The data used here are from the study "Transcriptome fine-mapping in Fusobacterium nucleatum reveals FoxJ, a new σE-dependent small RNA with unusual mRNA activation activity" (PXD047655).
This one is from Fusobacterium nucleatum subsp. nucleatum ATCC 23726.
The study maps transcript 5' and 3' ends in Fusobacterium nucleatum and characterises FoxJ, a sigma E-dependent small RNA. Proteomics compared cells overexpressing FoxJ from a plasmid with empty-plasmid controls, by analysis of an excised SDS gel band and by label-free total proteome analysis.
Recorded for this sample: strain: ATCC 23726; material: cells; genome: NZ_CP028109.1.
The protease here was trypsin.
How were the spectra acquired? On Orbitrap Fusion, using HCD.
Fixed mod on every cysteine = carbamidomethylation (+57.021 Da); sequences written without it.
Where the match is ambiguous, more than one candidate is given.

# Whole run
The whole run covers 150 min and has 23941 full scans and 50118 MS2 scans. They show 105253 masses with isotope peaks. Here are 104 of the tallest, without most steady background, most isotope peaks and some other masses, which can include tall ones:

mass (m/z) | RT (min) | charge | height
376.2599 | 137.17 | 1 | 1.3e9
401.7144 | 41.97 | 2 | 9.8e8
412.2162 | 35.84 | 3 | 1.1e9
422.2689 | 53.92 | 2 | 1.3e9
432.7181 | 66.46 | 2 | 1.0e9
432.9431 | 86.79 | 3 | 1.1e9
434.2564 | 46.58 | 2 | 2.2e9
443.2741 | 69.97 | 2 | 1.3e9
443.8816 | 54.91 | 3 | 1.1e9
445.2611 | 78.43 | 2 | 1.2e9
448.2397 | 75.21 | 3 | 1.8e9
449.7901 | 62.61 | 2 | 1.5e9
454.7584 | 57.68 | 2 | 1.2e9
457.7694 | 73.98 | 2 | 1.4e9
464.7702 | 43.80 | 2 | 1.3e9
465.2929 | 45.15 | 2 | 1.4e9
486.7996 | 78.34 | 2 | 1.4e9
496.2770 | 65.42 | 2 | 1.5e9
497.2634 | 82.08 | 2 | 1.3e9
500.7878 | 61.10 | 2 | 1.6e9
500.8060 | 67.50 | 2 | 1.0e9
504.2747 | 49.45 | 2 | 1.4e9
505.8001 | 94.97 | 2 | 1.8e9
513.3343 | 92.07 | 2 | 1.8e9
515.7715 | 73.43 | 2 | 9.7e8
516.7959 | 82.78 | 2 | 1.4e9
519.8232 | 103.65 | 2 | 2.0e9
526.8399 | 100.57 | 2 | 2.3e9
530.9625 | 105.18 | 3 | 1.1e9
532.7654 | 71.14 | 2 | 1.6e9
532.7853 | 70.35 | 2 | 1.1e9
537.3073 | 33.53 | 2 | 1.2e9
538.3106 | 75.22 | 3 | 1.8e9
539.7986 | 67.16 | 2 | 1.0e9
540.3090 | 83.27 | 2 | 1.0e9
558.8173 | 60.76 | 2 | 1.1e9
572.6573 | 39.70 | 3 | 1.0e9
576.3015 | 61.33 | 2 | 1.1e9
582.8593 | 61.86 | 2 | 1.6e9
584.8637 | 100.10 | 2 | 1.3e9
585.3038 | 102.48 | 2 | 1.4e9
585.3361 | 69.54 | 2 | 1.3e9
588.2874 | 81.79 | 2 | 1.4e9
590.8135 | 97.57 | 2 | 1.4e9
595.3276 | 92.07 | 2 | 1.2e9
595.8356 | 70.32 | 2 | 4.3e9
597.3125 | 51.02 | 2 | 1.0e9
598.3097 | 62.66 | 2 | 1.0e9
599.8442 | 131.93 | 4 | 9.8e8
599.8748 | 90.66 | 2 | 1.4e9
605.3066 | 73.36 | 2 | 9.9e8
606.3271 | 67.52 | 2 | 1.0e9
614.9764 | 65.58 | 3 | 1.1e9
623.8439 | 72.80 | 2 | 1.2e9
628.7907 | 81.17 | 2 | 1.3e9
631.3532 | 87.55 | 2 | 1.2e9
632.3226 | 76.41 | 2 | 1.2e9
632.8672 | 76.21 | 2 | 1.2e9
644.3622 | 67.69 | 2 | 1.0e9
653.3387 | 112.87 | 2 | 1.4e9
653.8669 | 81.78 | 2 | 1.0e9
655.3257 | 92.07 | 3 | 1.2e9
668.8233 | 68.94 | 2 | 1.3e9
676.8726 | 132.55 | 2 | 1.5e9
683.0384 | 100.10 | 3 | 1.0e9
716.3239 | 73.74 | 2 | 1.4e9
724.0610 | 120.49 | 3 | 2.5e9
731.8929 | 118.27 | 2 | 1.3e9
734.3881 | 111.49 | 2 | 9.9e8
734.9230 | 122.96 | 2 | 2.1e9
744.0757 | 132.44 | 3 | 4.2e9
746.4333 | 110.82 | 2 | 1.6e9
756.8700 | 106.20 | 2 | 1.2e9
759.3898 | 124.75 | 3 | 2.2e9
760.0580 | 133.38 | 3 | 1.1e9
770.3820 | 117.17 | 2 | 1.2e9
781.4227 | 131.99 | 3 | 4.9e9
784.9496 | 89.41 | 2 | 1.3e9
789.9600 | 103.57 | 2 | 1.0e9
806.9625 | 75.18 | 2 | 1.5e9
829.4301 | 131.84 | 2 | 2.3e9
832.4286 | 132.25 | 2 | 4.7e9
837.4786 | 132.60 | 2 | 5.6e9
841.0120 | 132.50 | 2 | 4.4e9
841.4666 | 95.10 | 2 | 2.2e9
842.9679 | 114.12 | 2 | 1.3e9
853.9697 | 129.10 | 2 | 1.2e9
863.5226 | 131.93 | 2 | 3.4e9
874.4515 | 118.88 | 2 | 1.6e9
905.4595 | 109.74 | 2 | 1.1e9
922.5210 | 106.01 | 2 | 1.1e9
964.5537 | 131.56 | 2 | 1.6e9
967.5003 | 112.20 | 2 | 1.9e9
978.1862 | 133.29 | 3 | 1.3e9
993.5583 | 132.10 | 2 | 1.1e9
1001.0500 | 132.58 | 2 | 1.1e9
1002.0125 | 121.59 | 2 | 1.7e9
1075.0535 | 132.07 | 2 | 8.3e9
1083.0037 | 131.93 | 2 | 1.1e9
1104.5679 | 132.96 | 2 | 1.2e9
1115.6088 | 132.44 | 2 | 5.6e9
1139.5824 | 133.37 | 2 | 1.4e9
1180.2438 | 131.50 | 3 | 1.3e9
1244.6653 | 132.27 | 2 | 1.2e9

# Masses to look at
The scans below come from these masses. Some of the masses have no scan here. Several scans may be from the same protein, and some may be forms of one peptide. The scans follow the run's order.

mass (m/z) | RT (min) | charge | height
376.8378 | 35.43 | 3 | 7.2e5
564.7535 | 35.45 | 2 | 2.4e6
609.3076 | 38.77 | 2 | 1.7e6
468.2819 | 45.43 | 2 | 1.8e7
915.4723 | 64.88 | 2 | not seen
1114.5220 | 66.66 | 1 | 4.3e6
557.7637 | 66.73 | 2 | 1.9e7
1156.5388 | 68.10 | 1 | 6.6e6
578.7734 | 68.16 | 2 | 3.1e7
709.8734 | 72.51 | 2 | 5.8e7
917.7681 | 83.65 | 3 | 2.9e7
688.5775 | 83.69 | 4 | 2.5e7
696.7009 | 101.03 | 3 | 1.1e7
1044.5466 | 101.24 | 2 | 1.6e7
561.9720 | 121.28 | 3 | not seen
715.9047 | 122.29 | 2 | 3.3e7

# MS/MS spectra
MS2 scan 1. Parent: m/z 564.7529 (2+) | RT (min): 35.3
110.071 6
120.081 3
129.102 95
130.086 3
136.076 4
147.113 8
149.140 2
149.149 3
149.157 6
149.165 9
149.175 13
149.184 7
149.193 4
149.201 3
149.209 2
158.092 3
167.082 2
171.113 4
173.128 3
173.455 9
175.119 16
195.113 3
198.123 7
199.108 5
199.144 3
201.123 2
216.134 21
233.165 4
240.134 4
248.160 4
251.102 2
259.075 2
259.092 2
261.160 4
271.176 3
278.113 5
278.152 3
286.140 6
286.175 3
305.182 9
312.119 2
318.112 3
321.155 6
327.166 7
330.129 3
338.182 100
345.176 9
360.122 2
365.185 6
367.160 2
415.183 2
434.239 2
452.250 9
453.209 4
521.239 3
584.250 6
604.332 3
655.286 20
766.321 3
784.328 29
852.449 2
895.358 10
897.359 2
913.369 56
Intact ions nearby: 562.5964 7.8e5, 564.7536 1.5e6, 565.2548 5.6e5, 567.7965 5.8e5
Fragment annotation: 175.119 is y1+ | 338.182 is y2+ | 453.209 is y3+ | 584.250 is y4+ | 655.286 is y5+ | 784.328 is y6+ | 913.369 is y7+ | 521.239 is y8++ | 216.134 is b2+ | 345.176 is b3+ | 158.092 is y1-NH3+ | 321.155 is y2-NH3+ | 766.321 is y6-H2O+ | 895.358 is y7-H2O+ | 198.123 is b2-H2O+ | 199.108 is b2-NH3+ | 327.166 is b3-H2O+ | 259.092 is int(EE) | 312.119 is int(EEA-H2O) | 318.112 is int(AMD) | 330.129 is int(EEA) | 136.076 is Y immonium
Potential peptides:
* SKEEAMDYR (confidence 0.99)

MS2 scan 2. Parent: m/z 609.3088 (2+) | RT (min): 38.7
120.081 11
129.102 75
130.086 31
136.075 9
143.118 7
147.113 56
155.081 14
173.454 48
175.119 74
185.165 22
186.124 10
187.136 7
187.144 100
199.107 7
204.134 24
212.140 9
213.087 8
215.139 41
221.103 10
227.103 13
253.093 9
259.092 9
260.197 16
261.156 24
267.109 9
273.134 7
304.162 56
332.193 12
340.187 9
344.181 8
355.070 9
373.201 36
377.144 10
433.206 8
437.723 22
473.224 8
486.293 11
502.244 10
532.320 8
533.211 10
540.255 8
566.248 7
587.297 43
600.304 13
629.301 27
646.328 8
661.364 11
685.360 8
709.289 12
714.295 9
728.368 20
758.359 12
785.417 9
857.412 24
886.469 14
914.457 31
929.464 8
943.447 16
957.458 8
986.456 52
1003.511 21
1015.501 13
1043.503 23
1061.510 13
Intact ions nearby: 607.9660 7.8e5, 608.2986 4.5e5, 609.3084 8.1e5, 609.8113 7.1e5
Fragment annotation: 175.119 is y1+ | 304.162 is y2+ | 433.206 is y3+ | 646.328 is y5+ | 373.201 is y6++ | 437.723 is y7++ | 502.244 is y8++ | 215.139 is b2+ | 344.181 is b3+ | 473.224 is b4+ | 785.417 is b7+ | 914.457 is b8+ | 1043.503 is b9+ | 629.301 is y5-NH3+ | 728.368 is y6-NH3+ | 857.412 is y7-NH3+ | 986.456 is y8-NH3+ | 187.144 is a2+ | 886.469 is a8+ | 1015.501 is a9+ | 600.304 is parent-H2O++ | 259.092 is int(EE)
Potential peptides:
* TLEEVGREER (confidence 0.95)

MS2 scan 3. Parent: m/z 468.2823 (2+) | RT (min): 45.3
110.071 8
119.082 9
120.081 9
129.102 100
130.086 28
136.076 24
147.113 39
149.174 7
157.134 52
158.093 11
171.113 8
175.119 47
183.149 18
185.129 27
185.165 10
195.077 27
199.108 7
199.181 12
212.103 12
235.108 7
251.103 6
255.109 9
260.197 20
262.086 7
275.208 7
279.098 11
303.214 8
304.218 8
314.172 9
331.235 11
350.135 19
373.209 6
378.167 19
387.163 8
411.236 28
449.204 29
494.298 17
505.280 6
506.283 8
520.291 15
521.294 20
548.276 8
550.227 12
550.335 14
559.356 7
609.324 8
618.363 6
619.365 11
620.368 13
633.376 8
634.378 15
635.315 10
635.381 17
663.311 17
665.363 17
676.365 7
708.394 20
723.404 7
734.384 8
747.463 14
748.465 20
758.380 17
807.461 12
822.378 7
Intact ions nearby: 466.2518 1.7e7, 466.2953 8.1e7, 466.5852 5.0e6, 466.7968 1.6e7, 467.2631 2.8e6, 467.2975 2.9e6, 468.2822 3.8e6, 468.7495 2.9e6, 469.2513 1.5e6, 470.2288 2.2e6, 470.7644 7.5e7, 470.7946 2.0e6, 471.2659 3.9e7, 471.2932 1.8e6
Fragment annotation: 147.113 is y1+ | 260.197 is y2+ | 331.235 is y3+ | 494.298 is y4+ | 609.324 is y5+ | 708.394 is y6+ | 807.461 is y7+ | 676.365 is b6+ | 129.102 is y1-H2O+ | 130.086 is y1-NH3+ | 136.076 is Y immonium
Potential peptides:
* KVVDYAIK (confidence 0.99)

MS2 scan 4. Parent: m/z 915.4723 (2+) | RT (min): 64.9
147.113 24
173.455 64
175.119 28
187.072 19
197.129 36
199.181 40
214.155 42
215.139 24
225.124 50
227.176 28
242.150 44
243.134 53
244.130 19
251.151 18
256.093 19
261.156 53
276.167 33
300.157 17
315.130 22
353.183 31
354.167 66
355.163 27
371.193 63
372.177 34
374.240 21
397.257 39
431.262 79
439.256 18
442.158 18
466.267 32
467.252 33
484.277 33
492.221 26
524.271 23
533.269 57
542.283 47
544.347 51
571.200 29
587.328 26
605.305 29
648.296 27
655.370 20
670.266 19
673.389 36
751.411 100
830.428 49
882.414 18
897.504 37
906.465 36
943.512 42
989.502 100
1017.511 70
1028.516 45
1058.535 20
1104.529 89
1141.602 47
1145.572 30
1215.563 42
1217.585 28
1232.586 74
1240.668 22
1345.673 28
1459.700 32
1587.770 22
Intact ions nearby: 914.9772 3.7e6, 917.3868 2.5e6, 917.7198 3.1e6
Fragment annotation: 175.119 is y1+ | 276.167 is y2+ | 533.269 is y4+ | 648.296 is y5+ | 989.502 is y9+ | 1232.586 is y11+ | 1345.673 is y12+ | 242.150 is b2+ | 371.193 is b3+ | 484.277 is b4+ | 1215.563 is y11-NH3+ | 225.124 is b2-NH3+ | 353.183 is b3-H2O+ | 354.167 is b3-NH3+ | 466.267 is b4-H2O+ | 467.252 is b4-NH3+ | 214.155 is a2+ | 906.465 is parent-NH3++
Potential peptides:
* QIELIENGGKVDQETR at M+1 (confidence 0.85)

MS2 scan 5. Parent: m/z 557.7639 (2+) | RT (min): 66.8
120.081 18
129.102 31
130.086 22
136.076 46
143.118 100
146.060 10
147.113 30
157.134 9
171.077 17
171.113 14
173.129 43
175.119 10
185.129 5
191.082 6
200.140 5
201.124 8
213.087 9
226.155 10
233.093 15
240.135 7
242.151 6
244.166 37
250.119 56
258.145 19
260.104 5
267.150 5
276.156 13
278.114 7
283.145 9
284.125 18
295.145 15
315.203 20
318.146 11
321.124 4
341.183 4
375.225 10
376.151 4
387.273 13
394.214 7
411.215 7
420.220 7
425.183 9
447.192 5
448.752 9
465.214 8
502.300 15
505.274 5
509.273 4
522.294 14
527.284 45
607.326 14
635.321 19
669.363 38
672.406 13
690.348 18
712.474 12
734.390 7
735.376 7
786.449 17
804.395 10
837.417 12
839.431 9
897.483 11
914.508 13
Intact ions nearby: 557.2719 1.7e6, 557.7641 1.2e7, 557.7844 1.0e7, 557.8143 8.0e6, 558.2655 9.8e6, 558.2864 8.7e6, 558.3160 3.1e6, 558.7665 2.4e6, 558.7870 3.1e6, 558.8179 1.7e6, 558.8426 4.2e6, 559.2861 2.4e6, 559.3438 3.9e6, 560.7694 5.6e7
Fragment annotation: 147.113 is y1+ | 244.166 is y2+ | 315.203 is y3+ | 527.284 is y5+ | 690.348 is y6+ | 837.417 is y7+ | 278.114 is b2+ | 425.183 is b3+ | 129.102 is y1-H2O+ | 130.086 is y1-NH3+ | 226.155 is y2-H2O+ | 509.273 is y5-H2O+ | 260.104 is b2-H2O+ | 250.119 is a2+ | 284.125 is int(PDA) | 376.151 is int(YPD) | 447.192 is int(YPDA) | 120.081 is F immonium | 136.076 is Y immonium
Potential peptides:
* NYFYPDAPK (confidence 0.99)
Probable second peptide in the scan: SIQNGIDIVR (2+), giving 175.119 is y1+ | 201.124 is b2+ | 387.273 is y3+ | 502.300 is y4+ | 672.406 is y6+ | 786.449 is y7+ | 914.508 is y8+

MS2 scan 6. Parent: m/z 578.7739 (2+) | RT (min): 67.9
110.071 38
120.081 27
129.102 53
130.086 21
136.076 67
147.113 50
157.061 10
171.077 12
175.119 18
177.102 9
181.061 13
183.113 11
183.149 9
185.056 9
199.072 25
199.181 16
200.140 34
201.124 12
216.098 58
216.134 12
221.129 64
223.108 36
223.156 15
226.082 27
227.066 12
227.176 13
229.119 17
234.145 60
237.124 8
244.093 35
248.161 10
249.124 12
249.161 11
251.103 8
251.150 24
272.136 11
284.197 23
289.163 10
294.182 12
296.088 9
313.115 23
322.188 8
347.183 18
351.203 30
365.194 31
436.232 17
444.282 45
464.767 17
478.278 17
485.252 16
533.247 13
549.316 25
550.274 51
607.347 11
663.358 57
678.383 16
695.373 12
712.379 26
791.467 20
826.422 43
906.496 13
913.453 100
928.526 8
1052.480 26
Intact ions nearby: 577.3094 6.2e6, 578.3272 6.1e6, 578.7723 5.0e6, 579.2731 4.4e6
Fragment annotation: 175.119 is y1+ | 289.163 is y2+ | 436.232 is y3+ | 550.274 is y4+ | 663.358 is y5+ | 826.422 is y6+ | 913.453 is y7+ | 244.093 is b2+ | 272.136 is y2-NH3+ | 533.247 is y4-NH3+ | 226.082 is b2-H2O+ | 227.066 is b2-NH3+ | 313.115 is b3-H2O+ | 216.098 is a2+ | 120.081 is F immonium | 136.076 is Y immonium
Potential peptides:
* NESYLNFNR (confidence 0.99)
Probable second peptide in the scan: NIHLAYPISK (2+), giving 147.113 is y1+ | 234.145 is y2+ | 365.194 is b3+ | 444.282 is y4+ | 478.278 is b4+ | 549.316 is b5+ | 607.347 is y5+ | 678.383 is y6+ | 712.379 is b6+ | 791.467 is y7+ | 928.526 is y8+

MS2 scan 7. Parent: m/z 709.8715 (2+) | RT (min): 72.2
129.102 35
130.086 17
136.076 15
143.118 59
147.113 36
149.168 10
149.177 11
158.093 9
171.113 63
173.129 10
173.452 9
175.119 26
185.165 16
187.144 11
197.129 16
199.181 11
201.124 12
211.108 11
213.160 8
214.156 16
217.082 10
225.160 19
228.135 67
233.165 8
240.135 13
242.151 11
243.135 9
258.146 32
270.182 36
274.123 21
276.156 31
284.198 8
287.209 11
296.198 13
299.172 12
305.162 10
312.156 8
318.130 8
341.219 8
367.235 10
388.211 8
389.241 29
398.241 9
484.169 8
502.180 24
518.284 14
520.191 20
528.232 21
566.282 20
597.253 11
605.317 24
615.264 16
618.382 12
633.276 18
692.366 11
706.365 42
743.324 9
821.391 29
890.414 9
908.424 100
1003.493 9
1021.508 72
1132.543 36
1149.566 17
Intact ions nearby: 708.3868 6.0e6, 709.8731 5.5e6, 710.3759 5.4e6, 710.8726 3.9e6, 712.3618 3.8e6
Fragment annotation: 147.113 is y1+ | 276.156 is y2+ | 389.241 is y3+ | 518.284 is y4+ | 605.317 is y5+ | 706.365 is y6+ | 821.391 is y7+ | 908.424 is y8+ | 1021.508 is y9+ | 1149.566 is y10+ | 171.113 is b2+ | 270.182 is b3+ | 398.241 is b4+ | 129.102 is y1-H2O+ | 130.086 is y1-NH3+ | 258.146 is y2-H2O+ | 890.414 is y8-H2O+ | 1003.493 is y9-H2O+ | 1132.543 is y10-NH3+ | 566.282 is y10-H2O++ | 143.118 is a2+ | 173.129 is int(LS-CO) | 185.165 is int(LV-CO) | 201.124 is int(LS) | 213.160 is int(LV) | 214.156 is int(QL-CO) | 217.082 is int(DT) | 228.135 is int(VQ) | 242.151 is int(QL) | 243.135 is int(EI) | 318.130 is int(TSE) | 341.219 is int(LVQ)
Potential peptides:
* GLVQLSDTSEIEK (confidence 0.99)

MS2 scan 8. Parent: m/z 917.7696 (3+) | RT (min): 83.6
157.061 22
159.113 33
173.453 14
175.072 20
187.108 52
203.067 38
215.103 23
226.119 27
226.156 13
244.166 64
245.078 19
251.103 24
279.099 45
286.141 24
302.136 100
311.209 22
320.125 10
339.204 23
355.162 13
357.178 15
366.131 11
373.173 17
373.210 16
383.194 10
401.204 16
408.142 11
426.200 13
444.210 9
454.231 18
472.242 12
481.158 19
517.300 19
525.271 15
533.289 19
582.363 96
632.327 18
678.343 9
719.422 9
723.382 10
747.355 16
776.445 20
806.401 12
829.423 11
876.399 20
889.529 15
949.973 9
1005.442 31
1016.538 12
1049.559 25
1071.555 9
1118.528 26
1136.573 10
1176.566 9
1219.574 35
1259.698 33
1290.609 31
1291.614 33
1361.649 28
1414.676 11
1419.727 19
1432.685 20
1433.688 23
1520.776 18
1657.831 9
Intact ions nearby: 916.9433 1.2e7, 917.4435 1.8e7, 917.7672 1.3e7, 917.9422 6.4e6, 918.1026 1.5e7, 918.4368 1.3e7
Fragment annotation: 244.166 is y2+ | 582.363 is y6+ | 719.422 is y7+ | 776.445 is y8+ | 889.529 is y9+ | 1049.559 is y10+ | 1259.698 is y12+ | 1419.727 is y13+ | 1520.776 is y14+ | 1657.831 is y15+ | 829.423 is y15++ | 1071.555 is y20++ | 203.067 is b2+ | 366.131 is b3+ | 481.158 is b4+ | 226.156 is y2-H2O+ | 175.072 is a2+ | 226.119 is int(PGA) | 339.204 is int(PGAL) | 408.142 is int(YDE) | 678.343 is int(PICLGH)
Potential peptides:
* SDYDESGINLHTCPICLGHPGALPK (confidence 0.99)
Probable second peptide in the scan: SVDVAAATLEEDDQELK (2+), giving 187.108 is b2+ | 302.136 is b3+ | 401.204 is b4+ | 472.242 is b5+ | 517.300 is y4+ | 632.327 is y5+ | 747.355 is y6+ | 876.399 is y7+ | 1005.442 is y8+ | 1118.528 is y9+ | 1219.574 is y10+ | 1290.609 is y11+ | 1361.649 is y12+ | 1432.685 is y13+

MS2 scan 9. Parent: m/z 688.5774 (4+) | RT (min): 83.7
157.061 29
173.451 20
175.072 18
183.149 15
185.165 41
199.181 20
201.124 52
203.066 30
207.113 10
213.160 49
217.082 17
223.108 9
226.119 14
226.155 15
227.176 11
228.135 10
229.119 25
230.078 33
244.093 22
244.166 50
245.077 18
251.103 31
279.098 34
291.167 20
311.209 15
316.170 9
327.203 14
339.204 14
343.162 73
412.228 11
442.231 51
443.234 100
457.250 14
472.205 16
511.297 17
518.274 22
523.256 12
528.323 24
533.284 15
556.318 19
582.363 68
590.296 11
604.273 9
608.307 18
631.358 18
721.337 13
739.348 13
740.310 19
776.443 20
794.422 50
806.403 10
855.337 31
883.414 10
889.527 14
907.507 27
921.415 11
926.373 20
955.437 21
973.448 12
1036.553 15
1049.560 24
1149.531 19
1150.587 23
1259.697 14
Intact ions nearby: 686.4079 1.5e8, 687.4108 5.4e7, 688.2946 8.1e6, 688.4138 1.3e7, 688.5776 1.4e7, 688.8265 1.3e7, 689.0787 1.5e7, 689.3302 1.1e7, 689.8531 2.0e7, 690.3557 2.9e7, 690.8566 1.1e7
Same neutral mass as scan 8, at another charge and at about the same time. Recurring here: that scan's b2+, y2+, y6+, y8+, y9+, y10+ and y12+.
Fragment annotation: 244.166 is y2+ | 582.363 is y6+ | 776.443 is y8+ | 889.527 is y9+ | 1049.560 is y10+ | 1259.697 is y12+ | 203.066 is b2+ | 226.155 is y2-H2O+ | 175.072 is a2+
Potential peptides:
* SDYDESGINLHTCPICLGHPGALPK (confidence 0.90)
Probable second peptide in the scan: EIVHEMFSYADGCTMSGK (3+), giving 291.167 is y3+ | 523.256 is y5+ | 608.307 is b5+ | 739.348 is b6+ | 740.310 is y7+ | 855.337 is y8+ | 926.373 is y9+ | 973.448 is b8+

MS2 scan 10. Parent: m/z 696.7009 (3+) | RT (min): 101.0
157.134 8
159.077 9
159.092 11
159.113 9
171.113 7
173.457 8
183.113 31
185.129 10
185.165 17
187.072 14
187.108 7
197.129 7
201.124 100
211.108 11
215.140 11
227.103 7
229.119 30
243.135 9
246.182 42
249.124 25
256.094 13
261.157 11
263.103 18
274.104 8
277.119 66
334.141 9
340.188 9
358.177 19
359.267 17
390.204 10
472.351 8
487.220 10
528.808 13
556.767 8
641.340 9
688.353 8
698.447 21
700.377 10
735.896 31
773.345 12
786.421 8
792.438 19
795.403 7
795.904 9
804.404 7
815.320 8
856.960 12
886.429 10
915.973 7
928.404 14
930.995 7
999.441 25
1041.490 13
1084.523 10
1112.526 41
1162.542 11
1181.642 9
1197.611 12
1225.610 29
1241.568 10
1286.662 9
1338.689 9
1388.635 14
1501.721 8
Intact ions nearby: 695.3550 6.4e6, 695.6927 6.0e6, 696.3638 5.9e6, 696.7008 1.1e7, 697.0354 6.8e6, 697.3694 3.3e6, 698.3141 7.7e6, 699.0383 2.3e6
Fragment annotation: 246.182 is y2+ | 359.267 is y3+ | 472.351 is y4+ | 698.447 is y6+ | 528.808 is y9++ | 1286.662 is y11+ | 700.377 is y12++ | 735.896 is y13++ | 792.438 is y14++ | 856.960 is y15++ | 229.119 is b2+ | 211.108 is b2-H2O+ | 358.177 is b3-H2O+ | 487.220 is b4-H2O+ | 201.124 is a2+ | 340.188 is int(PEI) | 390.204 is int(FEI)
Potential peptides:
* EVFEIALDDSRDPEIIVK (confidence 0.99)

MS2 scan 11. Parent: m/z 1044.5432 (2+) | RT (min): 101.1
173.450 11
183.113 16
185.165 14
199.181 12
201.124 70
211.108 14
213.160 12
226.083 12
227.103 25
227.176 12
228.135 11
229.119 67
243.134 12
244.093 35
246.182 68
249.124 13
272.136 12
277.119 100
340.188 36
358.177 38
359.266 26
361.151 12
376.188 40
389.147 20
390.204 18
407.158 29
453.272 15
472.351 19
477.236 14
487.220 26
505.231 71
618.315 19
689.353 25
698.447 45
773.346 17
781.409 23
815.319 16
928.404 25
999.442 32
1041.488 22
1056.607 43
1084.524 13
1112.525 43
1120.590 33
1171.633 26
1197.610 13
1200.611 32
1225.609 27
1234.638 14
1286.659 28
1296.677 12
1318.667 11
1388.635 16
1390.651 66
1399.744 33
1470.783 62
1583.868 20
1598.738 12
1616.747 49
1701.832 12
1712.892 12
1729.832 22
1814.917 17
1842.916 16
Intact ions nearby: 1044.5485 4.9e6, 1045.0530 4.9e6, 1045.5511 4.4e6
The same neutral mass as scan 10, at another charge and at about the same time. The peaks in common include that scan's b2+, y2+, y3+, y4+, y6+ and y11+.
Fragment annotation: 246.182 is y2+ | 359.266 is y3+ | 472.351 is y4+ | 698.447 is y6+ | 1056.607 is y9+ | 1171.633 is y10+ | 1286.659 is y11+ | 1399.744 is y12+ | 1470.783 is y13+ | 1583.868 is y14+ | 229.119 is b2+ | 376.188 is b3+ | 505.231 is b4+ | 618.315 is b5+ | 689.353 is b6+ | 1390.651 is b12+ | 1616.747 is b14+ | 1729.832 is b15+ | 1842.916 is b16+ | 211.108 is b2-H2O+ | 358.177 is b3-H2O+ | 487.220 is b4-H2O+ | 1598.738 is b14-H2O+ | 201.124 is a2+ | 477.236 is a4+ | 1701.832 is a15+ | 1814.917 is a16+ | 185.165 is int(IV-CO) | 199.181 is int(II-CO) | 213.160 is int(IV) | 227.103 is int(PE) | 227.176 is int(II) | 243.134 is int(EI) | 249.124 is int(FE-CO) | 272.136 is int(RD) | 277.119 is int(FE) | 340.188 is int(PEI) | 390.204 is int(FEI) | 453.272 is int(PEII)
Potential peptides:
* EVFEIALDDSRDPEIIVK (confidence 0.99)

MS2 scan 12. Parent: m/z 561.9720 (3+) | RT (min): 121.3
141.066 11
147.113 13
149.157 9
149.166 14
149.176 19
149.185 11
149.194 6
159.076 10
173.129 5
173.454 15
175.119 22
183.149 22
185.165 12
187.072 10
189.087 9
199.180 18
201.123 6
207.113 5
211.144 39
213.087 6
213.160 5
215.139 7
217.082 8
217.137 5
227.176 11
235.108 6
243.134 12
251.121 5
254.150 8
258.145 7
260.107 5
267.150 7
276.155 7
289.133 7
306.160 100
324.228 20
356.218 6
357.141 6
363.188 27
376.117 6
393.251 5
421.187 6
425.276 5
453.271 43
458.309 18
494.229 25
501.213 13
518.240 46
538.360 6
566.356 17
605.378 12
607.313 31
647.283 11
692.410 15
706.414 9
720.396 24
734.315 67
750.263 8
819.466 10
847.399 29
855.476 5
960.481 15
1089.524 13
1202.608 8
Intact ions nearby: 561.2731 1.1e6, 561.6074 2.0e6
Fragment annotation: 175.119 is y1+ | 306.160 is y2+ | 421.187 is y3+ | 518.240 is y4+ | 647.283 is y5+ | 734.315 is y6+ | 847.399 is y7+ | 960.481 is y8+ | 1089.524 is y9+ | 1202.608 is y10+ | 159.076 is b2+ | 289.133 is y2-NH3+ | 501.213 is y4-NH3+ | 141.066 is b2-H2O+ | 254.150 is b3-H2O+ | 706.414 is b7-H2O+ | 324.228 is int(IPL) | 356.218 is int(LIE) | 453.271 is int(PLIE) | 566.356 is int(PLIEI)
Potential peptides:
* ASIPLIEIISEPDMR (confidence 0.99)
Probable second peptide in the scan: ADTSMEDIVILMSEK (3+), giving 147.113 is y1+ | 187.072 is b2+ | 276.155 is y2+ | 363.188 is y3+ | 494.229 is y4+ | 607.313 is y5+ | 720.396 is y6+ | 750.263 is b7+ | 819.466 is y7+

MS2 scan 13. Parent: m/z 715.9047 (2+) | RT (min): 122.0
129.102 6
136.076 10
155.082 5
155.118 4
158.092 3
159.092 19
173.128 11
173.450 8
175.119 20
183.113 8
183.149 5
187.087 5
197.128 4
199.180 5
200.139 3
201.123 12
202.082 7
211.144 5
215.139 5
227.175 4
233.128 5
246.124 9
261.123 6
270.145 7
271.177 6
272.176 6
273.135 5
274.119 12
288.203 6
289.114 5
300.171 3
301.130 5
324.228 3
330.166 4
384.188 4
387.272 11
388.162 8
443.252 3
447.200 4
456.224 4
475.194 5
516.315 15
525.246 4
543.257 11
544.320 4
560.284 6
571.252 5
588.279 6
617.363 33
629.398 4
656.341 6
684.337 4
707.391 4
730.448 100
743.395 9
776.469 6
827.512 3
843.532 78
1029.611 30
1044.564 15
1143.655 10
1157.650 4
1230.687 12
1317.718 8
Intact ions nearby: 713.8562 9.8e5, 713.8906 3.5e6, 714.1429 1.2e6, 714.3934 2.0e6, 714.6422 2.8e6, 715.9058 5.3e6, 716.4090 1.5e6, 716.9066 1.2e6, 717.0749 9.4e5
Fragment annotation: 175.119 is y1+ | 288.203 is y2+ | 387.272 is y3+ | 516.315 is y4+ | 617.363 is y5+ | 730.448 is y6+ | 843.532 is y7+ | 1029.611 is y8+ | 1143.655 is y9+ | 1230.687 is y10+ | 1317.718 is y11+ | 201.123 is b2+ | 588.279 is b5+ | 158.092 is y1-NH3+ | 271.177 is y2-NH3+ | 183.113 is b2-H2O+ | 270.145 is b3-H2O+ | 384.188 is b4-H2O+ | 571.252 is b5-NH3+ | 684.337 is b6-NH3+ | 173.128 is a2+ | 560.284 is a5+ | 707.391 is parent-NH3++ | 197.128 is int(LT-H2O) | 199.180 is int(IL-CO) | 202.082 is int(SN) | 215.139 is int(LT) | 227.175 is int(IL) | 272.176 is int(WI-CO) | 273.135 is int(NW-CO) | 289.114 is int(SSN) | 300.171 is int(WI) | 301.130 is int(NW) | 330.166 is int(TEV) | 388.162 is int(SNW) | 443.252 is int(LTEV) | 475.194 is int(SSNW) | 159.092 is W immonium
Potential peptides:
* LSSNWILTEVLR (confidence 0.99)

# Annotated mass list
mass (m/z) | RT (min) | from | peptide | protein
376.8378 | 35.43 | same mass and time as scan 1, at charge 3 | SKEEAMDYR | gatB
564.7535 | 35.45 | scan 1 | SKEEAMDYR | gatB
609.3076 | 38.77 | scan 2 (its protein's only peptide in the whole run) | TLEEVGREER | tilS (rests on one peptide)
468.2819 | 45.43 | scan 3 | KVVDYAIK | gatB
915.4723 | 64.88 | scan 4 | QIELIENGGKVDQETR at M+1 | gatB (or a close relative)
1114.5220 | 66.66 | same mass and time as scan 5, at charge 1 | NYFYPDAPK | gatB
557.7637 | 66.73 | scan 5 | NYFYPDAPK | gatB
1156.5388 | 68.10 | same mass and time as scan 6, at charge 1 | NESYLNFNR | gatB
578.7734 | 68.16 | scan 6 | NESYLNFNR | gatB
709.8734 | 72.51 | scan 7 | GLVQLSDTSEIEK | gatB
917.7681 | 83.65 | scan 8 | SDYDESGINLHTCPICLGHPGALPK | gatB
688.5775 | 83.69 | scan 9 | SDYDESGINLHTCPICLGHPGALPK | gatB
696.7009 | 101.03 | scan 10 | EVFEIALDDSRDPEIIVK | gatB
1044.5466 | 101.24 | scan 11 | EVFEIALDDSRDPEIIVK | gatB
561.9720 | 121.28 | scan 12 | ASIPLIEIISEPDMR | gatB
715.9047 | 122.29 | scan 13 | LSSNWILTEVLR | gatB

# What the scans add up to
- Scans 1, 3, 4, 5, 6, 7, 8, 9, 10, 11, 12 and 13: 10 peptides of Aspartyl/glutamyl-tRNA(Asn/Gln) amidotransferase subunit B (gatB, Q8R680). These scans cover residues 29-53, 57-64, 83-91, 139-162, 235-250, 264-272, 343-354, 392-409 and 412-424 of its 481 residues. 1 of the peptides could also come from a close relative.